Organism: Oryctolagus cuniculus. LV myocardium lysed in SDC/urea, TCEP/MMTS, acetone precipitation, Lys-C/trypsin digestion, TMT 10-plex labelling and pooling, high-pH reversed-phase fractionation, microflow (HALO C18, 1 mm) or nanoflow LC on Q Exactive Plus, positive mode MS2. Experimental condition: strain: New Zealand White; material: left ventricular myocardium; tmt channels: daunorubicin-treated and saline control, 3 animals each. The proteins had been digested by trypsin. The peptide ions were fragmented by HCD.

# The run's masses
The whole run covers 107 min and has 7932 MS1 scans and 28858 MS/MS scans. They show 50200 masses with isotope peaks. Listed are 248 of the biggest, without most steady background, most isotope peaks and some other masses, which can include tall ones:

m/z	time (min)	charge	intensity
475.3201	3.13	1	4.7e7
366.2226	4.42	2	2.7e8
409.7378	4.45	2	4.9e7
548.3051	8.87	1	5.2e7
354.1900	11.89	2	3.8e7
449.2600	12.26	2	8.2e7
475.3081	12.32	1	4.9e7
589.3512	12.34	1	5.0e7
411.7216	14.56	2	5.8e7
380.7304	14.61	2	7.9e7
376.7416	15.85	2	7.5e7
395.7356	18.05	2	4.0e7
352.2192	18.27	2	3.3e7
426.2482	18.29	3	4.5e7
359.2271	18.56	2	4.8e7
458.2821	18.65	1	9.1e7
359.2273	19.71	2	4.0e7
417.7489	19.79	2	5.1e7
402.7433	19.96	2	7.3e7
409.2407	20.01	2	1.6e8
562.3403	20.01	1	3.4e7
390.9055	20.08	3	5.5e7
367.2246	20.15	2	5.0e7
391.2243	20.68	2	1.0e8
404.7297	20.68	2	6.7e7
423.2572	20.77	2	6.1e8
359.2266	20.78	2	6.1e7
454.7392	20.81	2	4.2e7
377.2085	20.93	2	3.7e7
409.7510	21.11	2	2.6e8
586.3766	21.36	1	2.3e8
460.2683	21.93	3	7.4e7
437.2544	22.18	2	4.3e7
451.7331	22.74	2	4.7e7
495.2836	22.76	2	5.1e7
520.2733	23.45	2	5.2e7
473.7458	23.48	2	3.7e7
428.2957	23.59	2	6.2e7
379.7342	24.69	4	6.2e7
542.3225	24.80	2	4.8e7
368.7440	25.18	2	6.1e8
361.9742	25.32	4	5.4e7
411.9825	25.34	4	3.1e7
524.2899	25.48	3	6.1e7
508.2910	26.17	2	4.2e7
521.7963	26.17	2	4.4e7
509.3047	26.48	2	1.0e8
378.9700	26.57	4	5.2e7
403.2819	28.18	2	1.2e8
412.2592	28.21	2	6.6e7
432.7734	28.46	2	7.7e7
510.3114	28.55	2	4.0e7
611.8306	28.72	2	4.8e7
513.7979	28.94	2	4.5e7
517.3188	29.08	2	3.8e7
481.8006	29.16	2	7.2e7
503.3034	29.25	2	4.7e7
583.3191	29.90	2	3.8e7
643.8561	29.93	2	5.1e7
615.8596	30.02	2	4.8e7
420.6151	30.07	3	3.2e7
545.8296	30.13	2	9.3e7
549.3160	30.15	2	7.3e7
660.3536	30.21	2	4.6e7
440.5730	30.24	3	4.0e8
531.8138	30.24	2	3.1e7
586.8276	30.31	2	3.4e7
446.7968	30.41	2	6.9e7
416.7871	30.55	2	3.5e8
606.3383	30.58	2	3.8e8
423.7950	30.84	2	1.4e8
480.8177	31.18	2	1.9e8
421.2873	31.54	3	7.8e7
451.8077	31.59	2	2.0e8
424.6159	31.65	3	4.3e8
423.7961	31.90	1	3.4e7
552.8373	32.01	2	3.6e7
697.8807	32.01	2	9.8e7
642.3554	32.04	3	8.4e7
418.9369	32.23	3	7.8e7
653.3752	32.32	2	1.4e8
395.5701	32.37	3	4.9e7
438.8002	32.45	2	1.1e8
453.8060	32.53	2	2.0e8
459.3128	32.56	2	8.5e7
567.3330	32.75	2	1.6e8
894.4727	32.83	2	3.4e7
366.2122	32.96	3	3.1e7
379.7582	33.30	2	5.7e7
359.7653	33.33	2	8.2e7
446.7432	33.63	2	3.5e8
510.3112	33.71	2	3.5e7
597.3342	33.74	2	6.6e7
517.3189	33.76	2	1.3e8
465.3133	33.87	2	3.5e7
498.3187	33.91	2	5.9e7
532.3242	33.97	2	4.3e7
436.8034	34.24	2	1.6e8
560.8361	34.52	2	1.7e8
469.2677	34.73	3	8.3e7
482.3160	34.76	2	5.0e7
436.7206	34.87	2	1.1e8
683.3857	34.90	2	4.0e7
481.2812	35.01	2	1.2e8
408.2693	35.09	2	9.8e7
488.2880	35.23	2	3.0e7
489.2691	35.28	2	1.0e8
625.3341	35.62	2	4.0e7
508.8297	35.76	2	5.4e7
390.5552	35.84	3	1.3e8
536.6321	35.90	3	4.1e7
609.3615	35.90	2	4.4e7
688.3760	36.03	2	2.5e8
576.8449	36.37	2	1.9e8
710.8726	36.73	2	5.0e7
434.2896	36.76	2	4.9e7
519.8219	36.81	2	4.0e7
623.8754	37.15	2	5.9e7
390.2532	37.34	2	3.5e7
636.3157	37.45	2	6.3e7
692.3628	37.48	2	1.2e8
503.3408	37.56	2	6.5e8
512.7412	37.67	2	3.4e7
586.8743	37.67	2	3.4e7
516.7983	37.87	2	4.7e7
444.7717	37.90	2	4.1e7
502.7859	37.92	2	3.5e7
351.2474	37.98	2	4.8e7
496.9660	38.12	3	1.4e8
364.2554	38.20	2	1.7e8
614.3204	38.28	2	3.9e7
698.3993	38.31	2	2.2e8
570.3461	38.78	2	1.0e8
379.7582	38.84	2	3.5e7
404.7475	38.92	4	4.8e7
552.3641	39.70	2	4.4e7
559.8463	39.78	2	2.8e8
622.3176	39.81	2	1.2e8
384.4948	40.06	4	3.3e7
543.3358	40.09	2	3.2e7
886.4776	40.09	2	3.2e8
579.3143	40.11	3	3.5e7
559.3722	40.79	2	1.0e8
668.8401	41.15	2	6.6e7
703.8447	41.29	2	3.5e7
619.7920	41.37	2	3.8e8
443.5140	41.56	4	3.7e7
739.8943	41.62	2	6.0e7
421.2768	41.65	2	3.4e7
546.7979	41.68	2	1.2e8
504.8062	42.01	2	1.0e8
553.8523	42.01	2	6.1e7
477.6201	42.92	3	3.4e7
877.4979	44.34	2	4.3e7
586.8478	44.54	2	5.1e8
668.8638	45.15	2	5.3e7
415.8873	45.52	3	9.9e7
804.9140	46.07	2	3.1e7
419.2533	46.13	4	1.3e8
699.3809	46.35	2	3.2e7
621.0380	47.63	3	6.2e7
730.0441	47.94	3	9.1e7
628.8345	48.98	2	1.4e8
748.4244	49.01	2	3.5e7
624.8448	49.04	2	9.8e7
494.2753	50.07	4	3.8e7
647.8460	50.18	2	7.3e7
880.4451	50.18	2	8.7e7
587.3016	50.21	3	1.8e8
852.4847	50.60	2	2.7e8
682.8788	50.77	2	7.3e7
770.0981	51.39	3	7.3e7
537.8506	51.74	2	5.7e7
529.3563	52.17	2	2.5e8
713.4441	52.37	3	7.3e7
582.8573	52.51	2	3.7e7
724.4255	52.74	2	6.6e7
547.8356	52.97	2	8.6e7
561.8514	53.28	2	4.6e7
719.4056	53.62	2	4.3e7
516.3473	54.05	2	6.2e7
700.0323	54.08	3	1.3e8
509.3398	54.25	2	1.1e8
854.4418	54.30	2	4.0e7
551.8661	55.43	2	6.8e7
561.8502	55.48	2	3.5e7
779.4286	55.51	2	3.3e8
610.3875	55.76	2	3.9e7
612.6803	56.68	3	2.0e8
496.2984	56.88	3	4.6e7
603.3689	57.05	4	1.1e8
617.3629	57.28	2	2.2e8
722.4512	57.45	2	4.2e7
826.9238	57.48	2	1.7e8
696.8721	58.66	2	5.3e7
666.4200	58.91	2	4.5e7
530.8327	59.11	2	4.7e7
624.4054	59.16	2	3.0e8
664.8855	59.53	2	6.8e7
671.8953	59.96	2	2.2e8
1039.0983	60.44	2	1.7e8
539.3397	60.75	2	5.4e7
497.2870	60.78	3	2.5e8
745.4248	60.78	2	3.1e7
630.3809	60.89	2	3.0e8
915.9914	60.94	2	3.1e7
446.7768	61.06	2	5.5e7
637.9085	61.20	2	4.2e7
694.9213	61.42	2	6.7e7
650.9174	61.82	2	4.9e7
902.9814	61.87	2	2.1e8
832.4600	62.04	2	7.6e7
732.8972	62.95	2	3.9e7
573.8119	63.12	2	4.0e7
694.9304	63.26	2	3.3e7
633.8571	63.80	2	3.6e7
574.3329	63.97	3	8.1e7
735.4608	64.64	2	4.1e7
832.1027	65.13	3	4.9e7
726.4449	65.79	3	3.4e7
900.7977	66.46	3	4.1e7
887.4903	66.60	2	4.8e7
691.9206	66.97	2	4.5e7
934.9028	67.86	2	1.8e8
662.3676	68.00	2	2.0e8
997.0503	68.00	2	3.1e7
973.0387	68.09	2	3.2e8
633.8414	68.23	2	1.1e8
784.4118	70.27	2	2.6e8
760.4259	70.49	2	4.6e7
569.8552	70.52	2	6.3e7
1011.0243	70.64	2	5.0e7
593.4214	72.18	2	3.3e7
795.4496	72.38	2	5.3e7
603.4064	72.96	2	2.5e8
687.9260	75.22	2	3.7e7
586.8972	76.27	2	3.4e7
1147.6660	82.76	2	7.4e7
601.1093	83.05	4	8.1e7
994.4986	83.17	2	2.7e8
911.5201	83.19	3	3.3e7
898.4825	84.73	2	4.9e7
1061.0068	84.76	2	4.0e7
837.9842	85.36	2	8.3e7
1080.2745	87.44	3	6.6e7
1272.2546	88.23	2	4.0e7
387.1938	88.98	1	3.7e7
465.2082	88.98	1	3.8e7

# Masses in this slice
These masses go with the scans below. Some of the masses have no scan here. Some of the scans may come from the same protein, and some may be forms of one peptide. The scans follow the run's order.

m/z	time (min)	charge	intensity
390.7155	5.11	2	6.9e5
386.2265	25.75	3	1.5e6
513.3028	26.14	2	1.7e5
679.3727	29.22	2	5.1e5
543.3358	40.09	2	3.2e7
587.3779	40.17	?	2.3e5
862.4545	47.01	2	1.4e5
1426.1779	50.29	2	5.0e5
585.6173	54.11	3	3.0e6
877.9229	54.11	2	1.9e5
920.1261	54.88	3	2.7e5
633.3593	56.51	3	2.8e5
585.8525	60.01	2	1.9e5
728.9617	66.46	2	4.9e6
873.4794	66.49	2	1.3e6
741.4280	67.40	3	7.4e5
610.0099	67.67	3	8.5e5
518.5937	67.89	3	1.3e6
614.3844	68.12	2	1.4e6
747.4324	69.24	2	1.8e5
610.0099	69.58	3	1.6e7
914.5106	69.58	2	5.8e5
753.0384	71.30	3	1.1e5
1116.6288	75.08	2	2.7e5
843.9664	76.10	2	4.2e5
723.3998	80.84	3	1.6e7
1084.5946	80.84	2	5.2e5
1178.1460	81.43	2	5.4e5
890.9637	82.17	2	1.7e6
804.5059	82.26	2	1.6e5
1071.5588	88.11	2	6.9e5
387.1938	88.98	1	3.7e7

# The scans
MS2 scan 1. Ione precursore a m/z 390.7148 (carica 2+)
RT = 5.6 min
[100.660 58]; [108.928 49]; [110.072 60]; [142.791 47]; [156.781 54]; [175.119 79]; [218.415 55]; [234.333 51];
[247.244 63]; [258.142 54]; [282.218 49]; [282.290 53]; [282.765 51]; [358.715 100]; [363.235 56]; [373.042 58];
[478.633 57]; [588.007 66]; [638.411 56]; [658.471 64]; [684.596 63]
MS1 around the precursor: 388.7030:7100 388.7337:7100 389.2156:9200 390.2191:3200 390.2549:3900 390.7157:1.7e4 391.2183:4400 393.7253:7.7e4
Proposed peptide: no reliable match

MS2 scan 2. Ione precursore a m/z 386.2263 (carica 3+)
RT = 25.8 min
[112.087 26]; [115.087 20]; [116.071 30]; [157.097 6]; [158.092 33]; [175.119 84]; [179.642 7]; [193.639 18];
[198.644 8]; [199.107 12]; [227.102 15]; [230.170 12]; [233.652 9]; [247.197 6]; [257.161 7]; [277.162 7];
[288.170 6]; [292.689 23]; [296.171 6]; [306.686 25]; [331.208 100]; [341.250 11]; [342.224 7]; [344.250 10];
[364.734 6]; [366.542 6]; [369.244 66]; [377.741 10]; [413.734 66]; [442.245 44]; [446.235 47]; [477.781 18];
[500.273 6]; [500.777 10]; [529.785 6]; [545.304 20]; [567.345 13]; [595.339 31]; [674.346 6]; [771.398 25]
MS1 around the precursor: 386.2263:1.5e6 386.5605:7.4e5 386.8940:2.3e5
Proposed peptide: (+229.16)-RPEVDGVR
How sure: high, 99%
Could also be: none close
Ions assigned:
  112.09 immonium R-NH3
  157.10 GV internal
  158.09 y1-NH3
  175.12 y1
  193.64 b1^2
  199.11 PE-CO internal
  227.10 PE internal
  230.17 whole tag
  233.65 b2-NH3^2
  257.16 y2-NH3
  306.69 b3^2
  331.21 y3
  413.73 b5^2
  442.25 b6^2
  446.24 y4
  545.30 y5
  595.34 b3-NH3
  674.35 y6
  771.40 y7

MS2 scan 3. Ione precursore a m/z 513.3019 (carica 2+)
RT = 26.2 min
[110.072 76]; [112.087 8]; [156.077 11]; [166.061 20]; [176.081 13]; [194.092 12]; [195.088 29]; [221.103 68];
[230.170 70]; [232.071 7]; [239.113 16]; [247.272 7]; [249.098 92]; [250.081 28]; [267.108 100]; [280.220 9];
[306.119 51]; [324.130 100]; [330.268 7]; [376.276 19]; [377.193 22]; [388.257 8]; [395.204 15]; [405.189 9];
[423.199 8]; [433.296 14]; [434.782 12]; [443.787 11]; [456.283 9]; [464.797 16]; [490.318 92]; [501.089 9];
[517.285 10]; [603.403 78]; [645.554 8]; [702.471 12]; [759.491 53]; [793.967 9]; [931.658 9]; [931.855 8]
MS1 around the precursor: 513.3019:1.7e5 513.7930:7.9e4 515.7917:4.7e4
Proposed peptide: EHGVLGGK(+229.16)
How sure: high, 99%
Could also be: none close
Ions assigned:
  110.07 immonium H
  195.09 HG internal
  230.17 whole tag
  239.11 a2
  249.10 b2-H2O
  267.11 b2
  306.12 b3-H2O
  324.13 b3
  376.28 y1
  395.20 a4
  405.19 b4-H2O
  423.20 b4
  433.30 y2
  490.32 y3
  603.40 y4
  702.47 y5
  759.49 y6

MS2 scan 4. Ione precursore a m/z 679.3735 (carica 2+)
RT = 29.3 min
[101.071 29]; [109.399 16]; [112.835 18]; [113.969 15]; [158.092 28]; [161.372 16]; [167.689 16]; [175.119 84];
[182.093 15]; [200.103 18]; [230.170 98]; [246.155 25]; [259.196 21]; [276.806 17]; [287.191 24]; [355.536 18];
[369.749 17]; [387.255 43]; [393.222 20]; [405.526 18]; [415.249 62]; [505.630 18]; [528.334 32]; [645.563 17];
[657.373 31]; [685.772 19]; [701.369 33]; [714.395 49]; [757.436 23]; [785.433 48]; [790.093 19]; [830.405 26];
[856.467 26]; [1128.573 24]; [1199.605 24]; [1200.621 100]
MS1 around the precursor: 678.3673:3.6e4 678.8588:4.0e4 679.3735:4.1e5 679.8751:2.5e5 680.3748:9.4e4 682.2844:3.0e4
Proposed peptide: (+229.16)-GQLEGAAQQAR
How sure: high, 99%
Could also be: none close
Ions assigned:
  101.07 immonium Q
  158.09 y1-NH3
  175.12 y1
  200.10 AQ internal
  230.17 whole tag
  246.16 y2
  259.20 a1
  287.19 b1
  387.26 a2
  415.25 b2
  528.33 b3
  657.37 b4
  701.37 y7
  714.40 b5
  757.44 a6
  785.43 b6
  830.41 y8
  856.47 b7

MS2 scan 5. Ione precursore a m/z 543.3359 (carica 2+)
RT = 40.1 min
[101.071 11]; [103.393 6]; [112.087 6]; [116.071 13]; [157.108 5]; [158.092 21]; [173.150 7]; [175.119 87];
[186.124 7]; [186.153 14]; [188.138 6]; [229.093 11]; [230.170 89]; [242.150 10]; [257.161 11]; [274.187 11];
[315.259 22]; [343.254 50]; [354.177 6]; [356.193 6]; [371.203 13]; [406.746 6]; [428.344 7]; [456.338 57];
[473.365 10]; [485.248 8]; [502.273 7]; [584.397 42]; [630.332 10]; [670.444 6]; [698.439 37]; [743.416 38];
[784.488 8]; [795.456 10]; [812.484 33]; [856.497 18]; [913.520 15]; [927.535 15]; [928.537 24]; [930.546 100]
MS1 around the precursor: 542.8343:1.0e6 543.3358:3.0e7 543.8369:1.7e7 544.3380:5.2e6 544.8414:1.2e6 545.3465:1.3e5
Proposed peptide: (+229.16)-LLQNNVR
How sure: high, 99%
Could also be: none close
Ions assigned:
  101.07 immonium Q
  112.09 immonium R-NH3
  157.11 y1-H2O
  158.09 y1-NH3
  175.12 y1
  229.09 NN internal
  230.17 whole tag
  242.15 LQ internal
  257.16 y2-NH3
  274.19 y2
  315.26 a1
  343.25 b1
  356.19 LQN internal
  371.20 y3-NH3
  428.34 a2
  456.34 b2
  485.25 y4-NH3
  502.27 y4
  584.40 b3
  630.33 y5
  670.44 a4
  698.44 b4
  743.42 y6
  784.49 a5
  795.46 b5-NH3
  812.48 b5

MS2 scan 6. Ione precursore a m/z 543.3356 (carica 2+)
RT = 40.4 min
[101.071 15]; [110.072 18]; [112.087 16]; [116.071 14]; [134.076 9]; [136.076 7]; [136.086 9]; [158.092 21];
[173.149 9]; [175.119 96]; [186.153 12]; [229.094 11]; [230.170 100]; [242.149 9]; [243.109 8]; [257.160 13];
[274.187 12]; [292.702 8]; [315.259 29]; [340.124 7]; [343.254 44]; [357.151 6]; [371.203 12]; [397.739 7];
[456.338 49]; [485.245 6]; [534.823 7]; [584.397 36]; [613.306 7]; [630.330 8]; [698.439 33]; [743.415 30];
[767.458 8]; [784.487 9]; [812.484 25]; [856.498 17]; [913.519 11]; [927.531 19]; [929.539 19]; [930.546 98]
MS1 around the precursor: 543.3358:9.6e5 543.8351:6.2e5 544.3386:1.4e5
Same precursor as scan 5 and at about the same time. Recurring here: that scan's b2, b3, b4, b5, y1, y2, y5 and y6.
Proposed peptide: (+229.16)-LLQNNVR
How sure: high, 98%
Could also be: none close
Ions assigned:
  101.07 immonium Q
  112.09 immonium R-NH3
  158.09 y1-NH3
  175.12 y1
  229.09 NN internal
  230.17 whole tag
  242.15 LQ internal
  243.11 QN internal
  257.16 y2-NH3
  274.19 y2
  315.26 a1
  343.25 b1
  357.15 QNN internal
  371.20 y3-NH3
  456.34 b2
  485.25 y4-NH3
  534.82 parent-NH3^2
  584.40 b3
  613.31 y5-NH3
  630.33 y5
  698.44 b4
  743.42 y6
  784.49 a5
  812.48 b5

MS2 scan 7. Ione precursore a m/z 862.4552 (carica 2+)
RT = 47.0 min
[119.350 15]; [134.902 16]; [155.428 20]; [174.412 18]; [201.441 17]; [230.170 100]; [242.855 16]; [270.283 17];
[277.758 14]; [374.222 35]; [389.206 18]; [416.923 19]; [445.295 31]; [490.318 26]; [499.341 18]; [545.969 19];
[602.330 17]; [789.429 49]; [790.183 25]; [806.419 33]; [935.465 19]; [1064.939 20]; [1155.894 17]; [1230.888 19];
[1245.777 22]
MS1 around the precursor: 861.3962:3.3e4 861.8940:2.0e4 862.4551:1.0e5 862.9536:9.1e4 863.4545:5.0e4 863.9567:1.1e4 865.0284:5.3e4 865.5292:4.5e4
Proposed peptide: (+229.16)-GSVEGFEPSDNK(+229.16)
How sure: fairly high, 90%
Could also be: none close
Ions assigned:
  230.17 whole tag
  374.22 b2
  445.30 a3
  490.32 y2
  602.33 b4
  789.43 y5
  806.42 b6
  935.47 b7

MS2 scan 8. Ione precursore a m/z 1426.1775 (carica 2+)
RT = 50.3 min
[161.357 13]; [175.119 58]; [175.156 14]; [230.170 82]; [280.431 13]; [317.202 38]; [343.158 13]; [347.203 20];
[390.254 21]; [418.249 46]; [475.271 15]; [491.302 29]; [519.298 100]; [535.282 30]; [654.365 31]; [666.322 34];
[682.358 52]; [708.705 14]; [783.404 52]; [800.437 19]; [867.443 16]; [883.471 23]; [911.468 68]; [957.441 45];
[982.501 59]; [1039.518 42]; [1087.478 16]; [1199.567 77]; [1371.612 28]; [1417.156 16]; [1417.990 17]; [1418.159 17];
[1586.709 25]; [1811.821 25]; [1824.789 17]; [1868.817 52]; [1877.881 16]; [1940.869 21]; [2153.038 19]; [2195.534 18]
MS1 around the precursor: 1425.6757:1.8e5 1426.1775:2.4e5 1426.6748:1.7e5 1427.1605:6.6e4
Proposed peptide: (+229.16)-STTYTQAGPQSQGDLEYQMSTTAR via the M+1 peak
How sure: high, 99%
Could also be: none close
Ions assigned:
  175.12 y1
  230.17 whole tag
  317.20 b1
  347.20 y3
  390.25 a2
  418.25 b2
  491.30 a3
  519.30 b3
  535.28 y5
  654.37 a4
  666.32 y6
  682.36 b4
  783.40 b5
  883.47 a6
  911.47 b6
  957.44 y8
  982.50 b7
  1039.52 b8
  1199.57 y10
  1371.61 y12
  1417.16 parent-NH3^2
  1586.71 y14
  1811.82 y16

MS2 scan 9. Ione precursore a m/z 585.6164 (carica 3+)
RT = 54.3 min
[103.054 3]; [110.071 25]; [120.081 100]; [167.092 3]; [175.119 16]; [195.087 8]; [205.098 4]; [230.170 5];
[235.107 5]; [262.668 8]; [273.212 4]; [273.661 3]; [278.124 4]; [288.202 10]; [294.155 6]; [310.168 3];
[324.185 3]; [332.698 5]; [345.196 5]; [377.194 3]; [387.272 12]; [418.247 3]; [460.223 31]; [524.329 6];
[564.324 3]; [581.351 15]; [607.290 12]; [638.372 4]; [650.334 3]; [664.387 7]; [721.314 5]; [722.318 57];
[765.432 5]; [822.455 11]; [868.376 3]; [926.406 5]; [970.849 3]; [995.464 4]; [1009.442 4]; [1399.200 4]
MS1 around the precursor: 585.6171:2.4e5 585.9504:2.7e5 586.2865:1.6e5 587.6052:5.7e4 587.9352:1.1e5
Proposed peptide: (+229.16)-DDFDFGTM(+15.99)GHVIR
How sure: high, 99%
Could also be: none close
Ions assigned:
  110.07 immonium H
  120.08 immonium F
  167.09 GH-CO internal
  175.12 y1
  195.09 GH internal
  205.10 FG internal
  230.17 whole tag
  262.67 y4^2
  288.20 y2
  294.16 GHV internal
  345.20 b1
  387.27 y3
  460.22 b2
  524.33 y4
  564.32 y5-NH3
  581.35 y5
  607.29 b3
  664.39 y6-CH4SO
  722.32 b4
  765.43 y7-CH4SO
  822.46 y8-CH4SO
  926.41 b6
  1009.44 b7-H2O

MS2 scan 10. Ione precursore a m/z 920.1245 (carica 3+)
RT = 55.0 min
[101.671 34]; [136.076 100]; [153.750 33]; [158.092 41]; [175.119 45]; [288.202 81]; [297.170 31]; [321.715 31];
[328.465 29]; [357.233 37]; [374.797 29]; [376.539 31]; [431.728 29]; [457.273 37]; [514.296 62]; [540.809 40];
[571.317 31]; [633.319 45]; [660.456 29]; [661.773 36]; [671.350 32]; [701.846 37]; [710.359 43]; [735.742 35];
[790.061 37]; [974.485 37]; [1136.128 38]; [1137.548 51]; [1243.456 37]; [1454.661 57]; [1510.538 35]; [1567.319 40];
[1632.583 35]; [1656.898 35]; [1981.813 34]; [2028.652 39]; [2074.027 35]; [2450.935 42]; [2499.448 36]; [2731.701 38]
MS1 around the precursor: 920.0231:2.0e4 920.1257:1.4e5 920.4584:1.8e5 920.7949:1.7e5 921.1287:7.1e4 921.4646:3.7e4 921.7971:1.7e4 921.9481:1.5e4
Proposed peptide: (+229.16)-RGNLATANNYDTTYNQVSEELR
How sure: fairly high, 90%
Could also be: none close
Ions assigned:
  136.08 immonium Y
  158.09 y1-NH3
  175.12 y1
  288.20 y2
  457.27 b7^2
  514.30 b8^2
  571.32 b9^2
  633.32 y5
  701.85 b11-NH3^2
  710.36 b11^2
  974.49 y8
  1137.55 y9
  1454.66 y12

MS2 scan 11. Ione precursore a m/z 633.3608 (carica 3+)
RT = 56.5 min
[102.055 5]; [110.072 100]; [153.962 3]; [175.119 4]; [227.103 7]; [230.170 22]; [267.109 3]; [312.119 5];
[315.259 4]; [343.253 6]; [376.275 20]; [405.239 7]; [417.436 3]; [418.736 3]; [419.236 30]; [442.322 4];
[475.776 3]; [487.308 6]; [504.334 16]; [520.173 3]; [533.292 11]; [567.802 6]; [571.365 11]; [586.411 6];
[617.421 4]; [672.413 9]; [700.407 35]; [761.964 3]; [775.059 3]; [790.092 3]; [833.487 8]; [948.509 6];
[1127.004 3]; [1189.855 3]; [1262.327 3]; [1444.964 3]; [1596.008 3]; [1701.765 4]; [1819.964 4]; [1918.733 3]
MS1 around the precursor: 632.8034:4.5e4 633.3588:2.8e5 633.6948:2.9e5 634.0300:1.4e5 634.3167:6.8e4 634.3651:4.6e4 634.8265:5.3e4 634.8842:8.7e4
Proposed peptide: (+229.16)-LVEEHLDSEIQK(+229.16)
How sure: high, 99%
Could also be: none close
Ions assigned:
  102.06 immonium E
  110.07 immonium H
  230.17 whole tag
  267.11 EH internal
  315.26 a1
  343.25 b1
  376.28 y1
  419.24 b5^2
  442.32 b2
  475.78 b6^2
  487.31 y2-NH3
  504.33 y2
  533.29 b7^2
  567.80 b8-H2O^2
  571.37 b3
  617.42 y3
  672.41 a4
  700.41 b4
  833.49 y5

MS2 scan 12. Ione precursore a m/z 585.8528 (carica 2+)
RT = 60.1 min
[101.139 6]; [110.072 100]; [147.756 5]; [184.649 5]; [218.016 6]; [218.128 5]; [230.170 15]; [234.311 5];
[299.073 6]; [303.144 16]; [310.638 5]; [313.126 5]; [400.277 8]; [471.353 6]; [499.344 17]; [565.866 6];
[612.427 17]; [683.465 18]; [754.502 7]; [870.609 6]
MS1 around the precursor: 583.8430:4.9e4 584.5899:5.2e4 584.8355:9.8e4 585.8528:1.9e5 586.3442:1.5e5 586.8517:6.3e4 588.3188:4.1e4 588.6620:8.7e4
Proposed peptide: (+229.16)-AVVLAANHF
How sure: fairly high, 90%
Could also be: none close
Ions assigned:
  110.07 immonium H
  230.17 whole tag
  303.14 y2
  400.28 b2
  471.35 a3
  499.34 b3
  612.43 b4
  683.47 b5
  754.50 b6

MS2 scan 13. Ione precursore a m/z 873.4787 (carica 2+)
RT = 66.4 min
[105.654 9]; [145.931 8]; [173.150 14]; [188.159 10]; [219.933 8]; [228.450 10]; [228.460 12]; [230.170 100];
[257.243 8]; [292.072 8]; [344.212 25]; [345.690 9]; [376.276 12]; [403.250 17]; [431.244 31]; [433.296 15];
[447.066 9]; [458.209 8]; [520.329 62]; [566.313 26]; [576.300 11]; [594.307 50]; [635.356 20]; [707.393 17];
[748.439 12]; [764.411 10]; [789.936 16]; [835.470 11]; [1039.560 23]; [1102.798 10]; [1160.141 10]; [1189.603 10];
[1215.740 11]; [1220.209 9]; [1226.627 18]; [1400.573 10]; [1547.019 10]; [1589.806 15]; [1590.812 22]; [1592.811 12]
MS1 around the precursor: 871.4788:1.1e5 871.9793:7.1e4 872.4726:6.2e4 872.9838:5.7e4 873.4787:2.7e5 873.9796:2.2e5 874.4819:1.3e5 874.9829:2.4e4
Proposed peptide: (+229.16)-NSYLGFSLDSGK(+229.16)
How sure: medium, 65%
Could also be: (+229.16)-NSYLGFSIDSGK(+229.16), very low, 35%
Leucine and isoleucine cannot be told apart here.
Ions assigned, assuming the first:
  230.17 whole tag
  344.21 b1
  376.28 y1
  403.25 a2
  431.24 b2
  433.30 y2
  520.33 y3
  566.31 a3
  576.30 b3-H2O
  594.31 b3
  635.36 y4
  707.39 b4
  748.44 y5
  764.41 b5
  835.47 y6
  1039.56 y8
  1226.63 b9

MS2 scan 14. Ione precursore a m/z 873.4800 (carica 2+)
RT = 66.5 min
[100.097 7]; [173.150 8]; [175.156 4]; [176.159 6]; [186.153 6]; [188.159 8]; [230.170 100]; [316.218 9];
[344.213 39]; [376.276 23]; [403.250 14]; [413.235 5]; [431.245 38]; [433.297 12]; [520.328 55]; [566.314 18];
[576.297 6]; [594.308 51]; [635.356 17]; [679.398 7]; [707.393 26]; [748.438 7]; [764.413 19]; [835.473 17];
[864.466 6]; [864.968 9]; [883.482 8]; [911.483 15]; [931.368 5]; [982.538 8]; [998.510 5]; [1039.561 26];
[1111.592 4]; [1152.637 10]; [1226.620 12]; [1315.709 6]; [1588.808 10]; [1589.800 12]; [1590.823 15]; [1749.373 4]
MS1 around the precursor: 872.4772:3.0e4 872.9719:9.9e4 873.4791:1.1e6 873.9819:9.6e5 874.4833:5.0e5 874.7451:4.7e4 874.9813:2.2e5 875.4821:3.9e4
Proposed peptide: (+229.16)-NSYLGFSLDSGK(+229.16)
How sure: medium, 65%
Could also be: (+229.16)-NSYLGFSIDSGK(+229.16), very low, 35%
Leucine and isoleucine cannot be told apart here.
Ions assigned, assuming the first:
  230.17 whole tag
  316.22 a1
  344.21 b1
  376.28 y1
  403.25 a2
  413.24 b2-H2O
  431.25 b2
  433.30 y2
  520.33 y3
  566.31 a3
  576.30 b3-H2O
  594.31 b3
  635.36 y4
  679.40 a4
  707.39 b4
  748.44 y5
  764.41 b5
  835.47 y6
  864.47 parent-H2O^2
  864.97 parent-NH3^2
  883.48 a6
  911.48 b6
  982.54 y7
  998.51 b7
  1039.56 y8
  1111.59 b8
  1152.64 y9
  1226.62 b9
  1315.71 y10

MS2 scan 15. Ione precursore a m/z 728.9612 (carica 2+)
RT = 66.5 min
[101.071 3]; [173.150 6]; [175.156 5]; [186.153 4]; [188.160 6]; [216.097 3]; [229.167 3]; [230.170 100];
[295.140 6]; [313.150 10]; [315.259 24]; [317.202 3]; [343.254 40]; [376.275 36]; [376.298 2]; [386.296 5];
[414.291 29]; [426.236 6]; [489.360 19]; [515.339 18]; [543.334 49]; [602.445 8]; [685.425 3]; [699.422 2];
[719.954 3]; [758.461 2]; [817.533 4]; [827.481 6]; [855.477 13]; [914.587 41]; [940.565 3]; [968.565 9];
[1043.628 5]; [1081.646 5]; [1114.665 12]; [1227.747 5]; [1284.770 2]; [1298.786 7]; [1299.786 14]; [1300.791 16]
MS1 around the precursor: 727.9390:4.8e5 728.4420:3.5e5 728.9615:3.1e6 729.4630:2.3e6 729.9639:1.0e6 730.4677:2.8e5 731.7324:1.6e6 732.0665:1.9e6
Proposed peptide: (+229.16)-LAEPSQLLK(+229.16)
How sure: high, 99%
Could also be: none close
Ions assigned:
  101.07 immonium Q
  216.10 SQ internal
  230.17 whole tag
  295.14 PSQ-H2O internal
  313.15 PSQ internal
  315.26 a1
  343.25 b1
  376.28 y1
  386.30 a2
  414.29 b2
  426.24 PSQL internal
  489.36 y2
  515.34 a3
  543.33 b3
  602.45 y3
  719.95 parent-H2O^2
  817.53 y5
  827.48 a6
  855.48 b6
  914.59 y6
  940.57 a7
  968.57 b7
  1043.63 y7
  1081.65 b8
  1114.67 y8

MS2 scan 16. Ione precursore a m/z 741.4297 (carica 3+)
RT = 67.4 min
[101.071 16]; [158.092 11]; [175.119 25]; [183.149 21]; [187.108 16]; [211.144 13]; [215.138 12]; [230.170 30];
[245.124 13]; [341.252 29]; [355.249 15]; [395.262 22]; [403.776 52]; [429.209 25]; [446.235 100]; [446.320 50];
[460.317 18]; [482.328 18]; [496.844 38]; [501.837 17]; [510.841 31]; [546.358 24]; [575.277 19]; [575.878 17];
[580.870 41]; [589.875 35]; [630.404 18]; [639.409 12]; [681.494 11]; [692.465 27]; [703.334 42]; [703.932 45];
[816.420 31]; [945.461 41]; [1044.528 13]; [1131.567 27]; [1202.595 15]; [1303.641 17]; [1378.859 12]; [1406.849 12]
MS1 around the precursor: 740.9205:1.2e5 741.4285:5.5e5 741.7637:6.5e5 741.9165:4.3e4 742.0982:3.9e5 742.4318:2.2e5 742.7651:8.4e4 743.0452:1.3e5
Proposed peptide: (+229.16)-LRPIPITASVEIQEPSSR
How sure: high, 99%
Could also be: none close
Ions assigned:
  101.07 immonium Q
  158.09 y1-NH3
  175.12 y1
  183.15 PI-CO internal
  187.11 SV internal
  211.14 PI internal
  215.14 IT internal
  230.17 whole tag
  245.12 y2-NH3
  355.25 b4^2
  395.26 b5-NH3^2
  403.78 b5^2
  429.21 y4-NH3
  446.24 y4
  460.32 b6^2
  482.33 b2-NH3
  501.84 b7-H2O^2
  510.84 b7^2
  546.36 b8^2
  575.28 y5
  580.87 b9-H2O^2
  589.88 b9^2
  630.40 b10-H2O^2
  639.41 b10^2
  692.47 b4-NH3
  703.33 y6
  703.93 b11^2
  816.42 y7
  945.46 y8
  1044.53 y9
  1131.57 y10
  1202.60 y11
  1303.64 y12
  1378.86 a11
  1406.85 b11

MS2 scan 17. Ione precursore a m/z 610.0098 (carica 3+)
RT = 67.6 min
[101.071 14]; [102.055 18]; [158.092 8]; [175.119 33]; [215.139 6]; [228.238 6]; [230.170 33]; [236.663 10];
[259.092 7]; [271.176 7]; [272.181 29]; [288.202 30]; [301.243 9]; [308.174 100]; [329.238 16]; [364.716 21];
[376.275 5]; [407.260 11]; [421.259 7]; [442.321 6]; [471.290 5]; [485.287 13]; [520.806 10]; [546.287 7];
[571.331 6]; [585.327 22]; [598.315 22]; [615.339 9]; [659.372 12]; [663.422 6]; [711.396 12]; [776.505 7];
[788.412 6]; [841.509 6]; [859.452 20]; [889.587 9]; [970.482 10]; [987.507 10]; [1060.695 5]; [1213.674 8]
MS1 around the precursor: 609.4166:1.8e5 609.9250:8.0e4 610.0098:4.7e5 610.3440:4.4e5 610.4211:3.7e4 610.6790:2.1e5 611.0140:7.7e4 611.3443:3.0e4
Proposed peptide: (+229.16)-EQQLRRELEEIR
How sure: fairly high, 90%
Could also be: none close
Ions assigned:
  101.07 immonium Q
  102.06 immonium E
  158.09 y1-NH3
  175.12 y1
  230.17 whole tag
  271.18 y2-NH3
  288.20 y2
  520.81 b6^2
  546.29 y4
  585.33 b7^2
  659.37 y5
  711.40 b4-NH3
  788.41 y6

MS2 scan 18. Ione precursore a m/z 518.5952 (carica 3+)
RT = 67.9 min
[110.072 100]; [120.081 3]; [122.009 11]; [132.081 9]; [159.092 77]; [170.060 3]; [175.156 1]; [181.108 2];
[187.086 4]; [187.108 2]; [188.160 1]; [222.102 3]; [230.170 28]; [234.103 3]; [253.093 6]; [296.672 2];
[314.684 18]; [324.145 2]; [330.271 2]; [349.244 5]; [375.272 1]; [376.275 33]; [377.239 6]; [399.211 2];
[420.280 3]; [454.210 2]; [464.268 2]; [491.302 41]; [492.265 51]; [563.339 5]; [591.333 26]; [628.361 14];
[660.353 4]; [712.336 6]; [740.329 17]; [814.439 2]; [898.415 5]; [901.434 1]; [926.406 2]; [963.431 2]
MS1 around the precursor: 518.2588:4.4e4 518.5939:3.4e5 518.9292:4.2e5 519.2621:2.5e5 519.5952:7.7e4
Proposed peptide: (+229.16)-FDVC(+45.99)WHDK(+229.16)
How sure: high, 99%
Could also be: none close
Ions assigned:
  110.07 immonium H
  120.08 immonium F
  159.09 immonium W
  230.17 whole tag
  253.09 HD internal
  314.68 y3^2
  324.15 WH internal
  349.24 a1
  376.28 y1
  377.24 b1
  399.21 y4-NH3^2
  464.27 a2
  491.30 y2
  492.27 b2
  563.34 a3
  591.33 b3
  628.36 y3
  712.34 a4
  740.33 b4
  814.44 y4
  898.42 a5
  926.41 b5
  963.43 y5

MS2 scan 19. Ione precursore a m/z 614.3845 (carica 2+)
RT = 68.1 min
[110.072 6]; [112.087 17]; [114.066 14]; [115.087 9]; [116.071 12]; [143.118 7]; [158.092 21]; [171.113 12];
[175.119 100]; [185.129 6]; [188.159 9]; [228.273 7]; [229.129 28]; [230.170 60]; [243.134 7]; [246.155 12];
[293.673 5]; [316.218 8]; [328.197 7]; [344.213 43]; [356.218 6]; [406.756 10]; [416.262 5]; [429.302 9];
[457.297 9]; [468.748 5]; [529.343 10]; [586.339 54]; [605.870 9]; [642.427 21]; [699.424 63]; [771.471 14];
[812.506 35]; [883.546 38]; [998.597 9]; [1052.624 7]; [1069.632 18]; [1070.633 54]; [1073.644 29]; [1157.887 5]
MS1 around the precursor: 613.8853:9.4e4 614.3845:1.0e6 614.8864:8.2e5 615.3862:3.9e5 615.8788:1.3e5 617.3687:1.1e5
Proposed peptide: (+229.16)-NLELLAVAR
How sure: high, 99%
Could also be: none close
Ions assigned:
  112.09 immonium R-NH3
  143.12 AV-CO internal
  158.09 y1-NH3
  171.11 AV internal
  175.12 y1
  185.13 LA internal
  229.13 y2-NH3
  230.17 whole tag
  243.13 LE internal
  246.16 y2
  316.22 a1
  328.20 y3-NH3
  344.21 b1
  356.22 LEL internal
  416.26 y4
  429.30 a2
  457.30 b2
  529.34 y5
  586.34 b3
  605.87 parent-NH3^2
  642.43 y6
  699.42 b4
  771.47 y7
  812.51 b5
  883.55 b6

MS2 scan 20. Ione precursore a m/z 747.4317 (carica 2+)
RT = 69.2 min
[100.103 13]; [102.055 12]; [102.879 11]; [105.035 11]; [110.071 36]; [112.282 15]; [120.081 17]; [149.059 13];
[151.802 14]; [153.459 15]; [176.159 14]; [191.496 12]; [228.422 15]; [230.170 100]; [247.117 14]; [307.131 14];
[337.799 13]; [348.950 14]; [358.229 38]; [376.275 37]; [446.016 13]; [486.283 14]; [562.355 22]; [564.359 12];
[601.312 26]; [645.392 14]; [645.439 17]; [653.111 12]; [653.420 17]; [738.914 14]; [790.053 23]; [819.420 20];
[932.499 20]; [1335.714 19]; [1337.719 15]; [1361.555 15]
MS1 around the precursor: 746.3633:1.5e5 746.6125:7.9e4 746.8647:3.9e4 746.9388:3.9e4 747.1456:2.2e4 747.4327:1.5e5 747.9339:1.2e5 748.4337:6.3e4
Proposed peptide: (+229.16)-QAGDFALWK(+229.16)
How sure: fairly high, 90%
Could also be: none close
Ions assigned:
  120.08 immonium F
  230.17 whole tag
  358.23 b1
  376.28 y1
  486.28 b3
  562.36 y2
  601.31 b4
  738.91 parent-NH3^2
  819.42 b6
  932.50 b7

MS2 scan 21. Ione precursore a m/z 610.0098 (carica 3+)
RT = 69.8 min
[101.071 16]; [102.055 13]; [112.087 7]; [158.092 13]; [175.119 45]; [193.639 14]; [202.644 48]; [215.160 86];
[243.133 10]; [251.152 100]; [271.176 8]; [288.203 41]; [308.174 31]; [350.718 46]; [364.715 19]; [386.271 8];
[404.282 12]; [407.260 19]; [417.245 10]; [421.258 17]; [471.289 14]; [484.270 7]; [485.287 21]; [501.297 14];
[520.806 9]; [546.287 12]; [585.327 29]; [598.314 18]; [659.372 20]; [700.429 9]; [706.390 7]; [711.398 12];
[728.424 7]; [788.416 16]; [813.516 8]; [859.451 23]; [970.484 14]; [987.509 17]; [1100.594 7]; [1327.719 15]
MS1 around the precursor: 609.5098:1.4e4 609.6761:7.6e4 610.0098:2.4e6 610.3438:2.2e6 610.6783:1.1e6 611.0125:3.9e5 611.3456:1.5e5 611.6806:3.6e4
Same precursor as scan 17, but 2 min later. Recurring here: scan 17's b6^2, b7^2, y1, y2, y4, y5 and y6.
Proposed peptide: (+229.16)-EQQLRRELEEIR
How sure: fairly high, 90%
Could also be: none close
Ions assigned:
  101.07 immonium Q
  102.06 immonium E
  112.09 immonium R-NH3
  158.09 y1-NH3
  175.12 y1
  271.18 y2-NH3
  288.20 y2
  417.25 y3
  520.81 b6^2
  546.29 y4
  585.33 b7^2
  659.37 y5
  706.39 b9^2
  728.42 b4
  788.42 y6

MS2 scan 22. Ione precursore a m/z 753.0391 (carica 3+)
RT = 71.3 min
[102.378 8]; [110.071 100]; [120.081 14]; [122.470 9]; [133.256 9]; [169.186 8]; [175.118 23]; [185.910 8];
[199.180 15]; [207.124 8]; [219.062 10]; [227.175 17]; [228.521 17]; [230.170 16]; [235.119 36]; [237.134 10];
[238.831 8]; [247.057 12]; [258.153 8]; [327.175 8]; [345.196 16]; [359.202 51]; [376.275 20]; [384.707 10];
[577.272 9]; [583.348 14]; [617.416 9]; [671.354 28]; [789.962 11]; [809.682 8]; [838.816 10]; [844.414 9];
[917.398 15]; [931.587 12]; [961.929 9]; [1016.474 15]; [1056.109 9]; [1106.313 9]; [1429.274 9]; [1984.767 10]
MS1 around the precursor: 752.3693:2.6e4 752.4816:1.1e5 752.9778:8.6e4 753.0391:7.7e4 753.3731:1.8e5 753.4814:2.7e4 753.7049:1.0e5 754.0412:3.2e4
Proposed peptide: (+229.16)-DPTQPC(+45.99)VHFLTATPDPSR
How sure: fairly high, 90%
Could also be: none close
Ions assigned:
  110.07 immonium H
  120.08 immonium F
  175.12 y1
  219.06 PC(+45.99)-CO internal
  230.17 whole tag
  237.13 VH internal
  247.06 PC(+45.99) internal
  345.20 b1
  359.20 y3
  577.27 b8^2
  671.35 b4
  844.41 y8
  917.40 b6
  1016.47 b7

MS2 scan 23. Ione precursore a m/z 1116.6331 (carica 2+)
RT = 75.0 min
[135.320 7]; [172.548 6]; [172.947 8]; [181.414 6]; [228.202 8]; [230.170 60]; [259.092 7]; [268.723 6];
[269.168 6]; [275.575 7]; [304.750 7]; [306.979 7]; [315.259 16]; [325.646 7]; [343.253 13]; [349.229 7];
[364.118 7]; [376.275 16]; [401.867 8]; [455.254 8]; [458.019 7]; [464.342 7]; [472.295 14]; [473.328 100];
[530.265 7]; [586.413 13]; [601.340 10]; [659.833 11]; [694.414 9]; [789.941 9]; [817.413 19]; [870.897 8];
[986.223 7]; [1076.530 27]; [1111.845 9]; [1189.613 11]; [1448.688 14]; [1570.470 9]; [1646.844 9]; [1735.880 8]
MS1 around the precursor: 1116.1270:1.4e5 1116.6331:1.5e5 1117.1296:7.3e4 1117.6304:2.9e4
Proposed peptide: (+229.16)-IEETDTTGIEEVVIPK(+229.16) via the M+1 peak
How sure: high, 99%
Could also be: none close
Ions assigned:
  230.17 whole tag
  259.09 EE internal
  315.26 a1
  343.25 b1
  376.28 y1
  472.30 b2
  473.33 y2
  586.41 y3
  601.34 b3
  817.41 b5
  1076.53 b8
  1189.61 b9

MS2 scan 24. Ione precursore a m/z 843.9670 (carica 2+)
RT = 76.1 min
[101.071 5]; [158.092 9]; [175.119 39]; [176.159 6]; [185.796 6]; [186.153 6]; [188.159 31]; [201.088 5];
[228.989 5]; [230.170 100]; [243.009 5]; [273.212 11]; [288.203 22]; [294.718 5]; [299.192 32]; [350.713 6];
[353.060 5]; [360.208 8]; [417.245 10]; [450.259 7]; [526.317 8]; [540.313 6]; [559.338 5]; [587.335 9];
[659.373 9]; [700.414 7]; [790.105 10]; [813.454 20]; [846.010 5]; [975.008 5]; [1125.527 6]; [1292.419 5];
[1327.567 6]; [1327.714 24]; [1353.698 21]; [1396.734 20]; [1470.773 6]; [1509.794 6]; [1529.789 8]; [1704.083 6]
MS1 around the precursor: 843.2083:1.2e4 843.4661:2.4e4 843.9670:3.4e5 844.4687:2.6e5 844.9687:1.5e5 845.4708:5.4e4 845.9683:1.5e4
Proposed peptide: not identified

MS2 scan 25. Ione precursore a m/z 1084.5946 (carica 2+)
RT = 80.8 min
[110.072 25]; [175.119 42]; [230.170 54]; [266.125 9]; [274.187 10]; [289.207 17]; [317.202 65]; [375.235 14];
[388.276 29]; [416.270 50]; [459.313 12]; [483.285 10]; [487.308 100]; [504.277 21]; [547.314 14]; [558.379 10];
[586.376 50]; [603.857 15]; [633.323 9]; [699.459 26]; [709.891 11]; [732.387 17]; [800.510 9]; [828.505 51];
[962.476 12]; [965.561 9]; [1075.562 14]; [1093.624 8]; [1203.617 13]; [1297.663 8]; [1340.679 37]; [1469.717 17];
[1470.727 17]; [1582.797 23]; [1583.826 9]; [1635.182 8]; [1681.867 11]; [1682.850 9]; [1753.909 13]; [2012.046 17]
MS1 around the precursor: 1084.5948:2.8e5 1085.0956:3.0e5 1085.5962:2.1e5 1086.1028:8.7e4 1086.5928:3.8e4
Proposed peptide: (+229.16)-SVAVLEHQLTEVEETVR
How sure: high, 99%
Could also be: none close
Ions assigned:
  110.07 immonium H
  175.12 y1
  230.17 whole tag
  266.13 HQ internal
  274.19 y2
  289.21 a1
  317.20 b1
  375.24 y3
  388.28 a2
  416.27 b2
  459.31 a3
  487.31 b3
  504.28 y4
  547.31 b8^2
  558.38 a4
  586.38 b4
  603.86 b9^2
  633.32 y5
  699.46 b5
  709.89 b11-H2O^2
  732.39 y6
  800.51 a6
  828.51 b6
  962.48 y8
  965.56 b7
  1075.56 y9
  1093.62 b8
  1203.62 y10
  1340.68 y11
  1469.72 y12
  1470.73 y12+i
  1582.80 y13
  1681.87 y14

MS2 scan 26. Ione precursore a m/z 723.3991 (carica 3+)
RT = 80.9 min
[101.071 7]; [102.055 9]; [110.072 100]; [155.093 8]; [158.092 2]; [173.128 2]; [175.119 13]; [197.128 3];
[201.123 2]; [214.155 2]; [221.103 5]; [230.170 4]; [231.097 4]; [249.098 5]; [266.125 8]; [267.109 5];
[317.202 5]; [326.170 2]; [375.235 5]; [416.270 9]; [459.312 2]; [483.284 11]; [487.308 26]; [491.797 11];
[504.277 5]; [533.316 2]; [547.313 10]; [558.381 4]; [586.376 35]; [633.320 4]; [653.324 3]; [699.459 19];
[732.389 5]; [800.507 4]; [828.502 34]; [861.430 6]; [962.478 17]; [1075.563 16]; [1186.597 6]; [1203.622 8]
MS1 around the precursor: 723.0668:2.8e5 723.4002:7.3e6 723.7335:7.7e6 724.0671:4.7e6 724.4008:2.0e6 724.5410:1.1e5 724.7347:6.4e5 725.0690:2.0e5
The same neutral mass as scan 25, at another charge and at about the same time. Recurring here: that scan's y1, y3, y4, y5, y6, y8, y9 and y10.
Proposed peptide: (+229.16)-SVAVLEHQLTEVEETVR
How sure: high, 99%
Could also be: none close
Ions assigned:
  101.07 immonium Q
  102.06 immonium E
  110.07 immonium H
  158.09 y1-NH3
  173.13 TV-CO internal
  175.12 y1
  201.12 TV internal
  230.17 whole tag
  231.10 TE internal
  249.10 EH-H2O internal
  266.13 HQ internal
  267.11 EH internal
  317.20 b1
  375.24 y3
  416.27 b2
  459.31 a3
  483.28 b7^2
  487.31 b3
  504.28 y4
  547.31 b8^2
  558.38 a4
  586.38 b4
  633.32 y5
  699.46 b5
  732.39 y6
  800.51 a6
  828.50 b6
  861.43 y7
  962.48 y8
  1075.56 y9
  1186.60 y10-NH3
  1203.62 y10

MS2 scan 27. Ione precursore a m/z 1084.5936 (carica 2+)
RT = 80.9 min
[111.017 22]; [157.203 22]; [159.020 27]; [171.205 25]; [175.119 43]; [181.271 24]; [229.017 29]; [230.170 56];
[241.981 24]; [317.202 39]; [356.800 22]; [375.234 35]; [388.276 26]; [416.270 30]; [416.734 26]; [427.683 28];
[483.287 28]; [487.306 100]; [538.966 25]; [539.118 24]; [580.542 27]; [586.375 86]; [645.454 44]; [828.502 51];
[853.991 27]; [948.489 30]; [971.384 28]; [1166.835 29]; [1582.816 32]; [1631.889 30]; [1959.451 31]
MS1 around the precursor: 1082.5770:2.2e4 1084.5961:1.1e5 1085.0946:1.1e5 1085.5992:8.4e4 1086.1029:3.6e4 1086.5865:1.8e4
Same precursor as scan 25 and at about the same time. Shared peaks include scan 25's b1, b2, b3, b4, b6, y1, y3 and y13.
Proposed peptide: (+229.16)-SVAVLEHQLTEVEETVR
How sure: fairly high, 90%
Could also be: none close
Ions assigned:
  175.12 y1
  230.17 whole tag
  317.20 b1
  375.23 y3
  388.28 a2
  416.27 b2
  487.31 b3
  586.38 b4
  828.50 b6
  1582.82 y13

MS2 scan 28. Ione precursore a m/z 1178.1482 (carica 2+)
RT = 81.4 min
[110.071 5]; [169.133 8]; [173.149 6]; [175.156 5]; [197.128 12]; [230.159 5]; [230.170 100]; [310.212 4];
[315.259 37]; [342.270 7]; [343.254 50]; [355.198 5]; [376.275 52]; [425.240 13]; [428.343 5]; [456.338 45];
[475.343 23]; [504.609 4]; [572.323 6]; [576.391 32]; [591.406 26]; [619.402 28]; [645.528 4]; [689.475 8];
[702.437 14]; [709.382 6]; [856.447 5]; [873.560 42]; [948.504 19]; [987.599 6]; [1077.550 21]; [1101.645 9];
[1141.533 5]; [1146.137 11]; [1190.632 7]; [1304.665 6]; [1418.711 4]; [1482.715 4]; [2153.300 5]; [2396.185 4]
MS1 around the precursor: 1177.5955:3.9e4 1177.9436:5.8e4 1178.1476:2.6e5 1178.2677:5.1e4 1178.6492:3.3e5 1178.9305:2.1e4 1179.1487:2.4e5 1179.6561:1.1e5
Proposed peptide: (+229.16)-ILYMM(+15.99)DEINNPSLTVK(+229.16)
How sure: low, 55%
Could also be: (+229.16)-ILYM(+15.99)MDEINNPSLTVK(+229.16), very low, 35%
The fragments leave the site open.
Ions assigned, assuming the first:
  230.17 whole tag
  315.26 a1
  343.25 b1
  376.28 y1
  428.34 a2
  456.34 b2
  475.34 y2
  576.39 y3
  591.41 a3
  619.40 b3
  689.48 y4
  873.56 y6
  948.50 b6-CH4SO
  987.60 y7
  1077.55 b7-CH4SO
  1101.65 y8
  1146.14 parent-CH4SO^2
  1190.63 b8-CH4SO
  1418.71 b10-CH4SO
  1482.72 b10

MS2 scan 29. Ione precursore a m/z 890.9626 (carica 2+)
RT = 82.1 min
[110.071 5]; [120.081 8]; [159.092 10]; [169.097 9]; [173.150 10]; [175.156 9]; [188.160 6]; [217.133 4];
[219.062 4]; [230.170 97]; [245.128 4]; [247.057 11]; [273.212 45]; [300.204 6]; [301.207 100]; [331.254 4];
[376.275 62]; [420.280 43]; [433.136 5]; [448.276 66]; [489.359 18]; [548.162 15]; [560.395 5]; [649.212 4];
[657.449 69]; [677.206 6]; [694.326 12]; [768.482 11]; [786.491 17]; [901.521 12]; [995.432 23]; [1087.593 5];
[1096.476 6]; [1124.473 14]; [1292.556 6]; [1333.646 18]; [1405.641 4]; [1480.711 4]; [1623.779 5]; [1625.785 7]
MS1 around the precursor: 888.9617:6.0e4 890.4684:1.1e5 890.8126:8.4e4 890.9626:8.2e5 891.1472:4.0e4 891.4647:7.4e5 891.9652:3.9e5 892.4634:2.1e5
Proposed peptide: (+229.16)-AFPC(+45.99)WDEPAIK(+229.16)
How sure: high, 99%
Could also be: none close
Ions assigned:
  120.08 immonium F
  159.09 immonium W
  169.10 PA internal
  217.13 FP-CO internal
  219.06 PC(+45.99)-CO internal
  230.17 whole tag
  245.13 FP internal
  247.06 PC(+45.99) internal
  273.21 a1
  301.21 b1
  376.28 y1
  420.28 a2
  433.14 PC(+45.99)W internal
  448.28 b2
  489.36 y2
  548.16 PC(+45.99)WD internal
  560.40 y3
  657.45 y4
  677.21 PC(+45.99)WDE internal
  694.33 b4
  768.48 y5-H2O
  786.49 y5
  901.52 y6
  995.43 b6
  1087.59 y7
  1096.48 a7
  1124.47 b7
  1292.56 b9
  1333.65 y9
  1405.64 b10
  1480.71 y10

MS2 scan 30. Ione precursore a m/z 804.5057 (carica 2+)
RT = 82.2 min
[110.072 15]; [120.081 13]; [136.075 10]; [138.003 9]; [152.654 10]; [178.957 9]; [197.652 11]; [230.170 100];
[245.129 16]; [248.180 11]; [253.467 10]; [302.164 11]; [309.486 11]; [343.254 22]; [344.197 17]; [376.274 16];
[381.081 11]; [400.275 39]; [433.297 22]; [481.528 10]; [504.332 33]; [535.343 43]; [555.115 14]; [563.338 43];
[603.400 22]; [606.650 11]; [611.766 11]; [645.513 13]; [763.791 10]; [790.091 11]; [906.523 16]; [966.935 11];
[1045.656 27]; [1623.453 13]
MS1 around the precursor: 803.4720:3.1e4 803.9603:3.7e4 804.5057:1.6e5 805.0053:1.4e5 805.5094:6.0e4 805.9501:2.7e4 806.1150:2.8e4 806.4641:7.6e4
Proposed peptide: (+229.16)-LGYPFVVVAGK(+229.16)
How sure: fairly high, 90%
Could also be: none close
Ions assigned:
  120.08 immonium F
  136.08 immonium Y
  230.17 whole tag
  245.13 PF internal
  343.25 b1
  344.20 PFV internal
  376.27 y1
  400.28 b2
  433.30 y2
  504.33 y3
  535.34 a3
  563.34 b3
  603.40 y4
  906.52 b6
  1045.66 y8

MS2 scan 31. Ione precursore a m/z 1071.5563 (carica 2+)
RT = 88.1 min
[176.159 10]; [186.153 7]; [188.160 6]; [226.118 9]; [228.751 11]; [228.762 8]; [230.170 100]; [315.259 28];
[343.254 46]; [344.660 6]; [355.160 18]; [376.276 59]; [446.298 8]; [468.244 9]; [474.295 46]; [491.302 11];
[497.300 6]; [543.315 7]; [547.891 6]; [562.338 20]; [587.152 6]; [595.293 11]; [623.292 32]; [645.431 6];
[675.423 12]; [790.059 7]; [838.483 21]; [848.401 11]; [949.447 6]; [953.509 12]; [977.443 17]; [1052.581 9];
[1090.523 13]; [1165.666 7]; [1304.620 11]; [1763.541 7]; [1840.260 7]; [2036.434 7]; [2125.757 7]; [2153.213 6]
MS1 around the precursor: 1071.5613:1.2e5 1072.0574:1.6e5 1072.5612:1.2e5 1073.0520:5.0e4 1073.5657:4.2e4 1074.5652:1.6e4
Proposed peptide: (+229.16)-LMC(+45.99)PQEIVDYIADK(+229.16)
How sure: high, 99%
Could also be: none close
Ions assigned:
  226.12 PQ internal
  230.17 whole tag
  315.26 a1
  343.25 b1
  355.16 PQE internal
  376.28 y1
  446.30 a2
  468.24 PQEI internal
  474.30 b2
  491.30 y2
  562.34 y3
  595.29 a3
  623.29 b3
  675.42 y4
  838.48 y5
  848.40 b5
  949.45 a6
  953.51 y6
  977.44 b6
  1052.58 y7
  1090.52 b7
  1165.67 y8
  1304.62 b9

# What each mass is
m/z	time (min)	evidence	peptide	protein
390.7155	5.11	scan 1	not assigned	-
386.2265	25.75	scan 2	(+229.16)-RPEVDGVR	DDAH2
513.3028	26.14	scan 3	EHGVLGGK(+229.16)	DDAH2
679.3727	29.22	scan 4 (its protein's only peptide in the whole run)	(+229.16)-GQLEGAAQQAR	RETREG1 (rests on one peptide)
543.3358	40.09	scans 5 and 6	(+229.16)-LLQNNVR	FGA
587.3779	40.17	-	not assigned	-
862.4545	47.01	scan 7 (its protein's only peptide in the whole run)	(+229.16)-GSVEGFEPSDNK(+229.16)	SRP14 (rests on one peptide)
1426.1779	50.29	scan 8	(+229.16)-STTYTQAGPQSQGDLEYQMSTTAR via the M+1 peak	JUP
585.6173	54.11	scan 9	(+229.16)-DDFDFGTM(+15.99)GHVIR	NNT
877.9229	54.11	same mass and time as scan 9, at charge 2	(+229.16)-DDFDFGTM(+15.99)GHVIR	NNT
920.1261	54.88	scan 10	(+229.16)-RGNLATANNYDTTYNQVSEELR	FGA
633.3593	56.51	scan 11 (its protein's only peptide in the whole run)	(+229.16)-LVEEHLDSEIQK(+229.16)	TXNDC9 (rests on one peptide)
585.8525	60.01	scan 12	(+229.16)-AVVLAANHF	NNT
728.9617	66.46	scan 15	(+229.16)-LAEPSQLLK(+229.16)	JUP
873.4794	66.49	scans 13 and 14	(+229.16)-NSYLGFSLDSGK(+229.16) (I or L uncertain)	ITGA6
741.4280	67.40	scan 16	(+229.16)-LRPIPITASVEIQEPSSR	ITGA6
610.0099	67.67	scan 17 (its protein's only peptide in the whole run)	(+229.16)-EQQLRRELEEIR	TCHH (rests on one peptide)
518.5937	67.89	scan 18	(+229.16)-FDVC(+45.99)WHDK(+229.16)	TRIM72
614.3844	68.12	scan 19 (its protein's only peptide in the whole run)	(+229.16)-NLELLAVAR	MRPL18 (rests on one peptide)
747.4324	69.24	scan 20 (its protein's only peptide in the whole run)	(+229.16)-QAGDFALWK(+229.16)	cysteine--tRNA ligase (G1TLA8) (rests on one peptide)
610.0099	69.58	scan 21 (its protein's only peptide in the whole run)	(+229.16)-EQQLRRELEEIR	TCHH (rests on one peptide)
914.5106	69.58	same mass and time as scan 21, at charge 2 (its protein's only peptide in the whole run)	(+229.16)-EQQLRRELEEIR	TCHH (rests on one peptide)
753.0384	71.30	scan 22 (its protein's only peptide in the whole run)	(+229.16)-DPTQPC(+45.99)VHFLTATPDPSR	SCRN2 (rests on one peptide)
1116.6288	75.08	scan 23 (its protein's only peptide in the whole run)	(+229.16)-IEETDTTGIEEVVIPK(+229.16) via the M+1 peak	Small ribosomal subunit protein mS39 (G1SYR2) (rests on one peptide)
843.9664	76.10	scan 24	not assigned	-
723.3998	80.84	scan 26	(+229.16)-SVAVLEHQLTEVEETVR	TRIM72
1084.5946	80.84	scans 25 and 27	(+229.16)-SVAVLEHQLTEVEETVR	TRIM72
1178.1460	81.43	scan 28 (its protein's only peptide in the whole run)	(+229.16)-ILYMM(+15.99)DEINNPSLTVK(+229.16) (site uncertain)	MT-CO2 (rests on one peptide)
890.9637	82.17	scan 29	(+229.16)-AFPC(+45.99)WDEPAIK(+229.16)	NPEPPS
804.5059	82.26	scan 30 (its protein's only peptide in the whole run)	(+229.16)-LGYPFVVVAGK(+229.16)	PARS2 (rests on one peptide)
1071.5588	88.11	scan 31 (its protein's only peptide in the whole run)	(+229.16)-LMC(+45.99)PQEIVDYIADK(+229.16)	NDUFAB1 (rests on one peptide)
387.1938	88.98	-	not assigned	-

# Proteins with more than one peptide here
- Scans 2 and 3: 2 peptides of DDAH family member 2, ADMA-independent (DDAH2, G1U6H4). These scans cover residues 91-98 and 144-151 of its 332 residues.
- Scans 5, 6 and 10: 2 peptides of Fibrinogen alpha chain (FGA, G1T0X2). These scans cover residues 114-135 and 154-160 of its 813 residues.
- Scans 8 and 15: 2 peptides of Junction plakoglobin (JUP, G1T2J0). These scans cover residues 58-81 and 116-124 of its 745 residues.
- Scans 9 and 12: 2 peptides of NAD(P) transhydrogenase, mitochondrial (NNT, A0A5F9CG18). These scans cover residues 203-211 and 412-424 of its 1098 residues.
- Scans 13, 14 and 16: 2 peptides of Integrin subunit alpha 6 (ITGA6, G1SD83). These scans cover residues 136-147 and 459-476 of its 955 residues.
- Scans 18, 25, 26 and 27: 2 peptides of Tripartite motif-containing protein 72 (TRIM72, Q1XH18). These scans cover residues 150-166 and 453-460 of its 477 residues.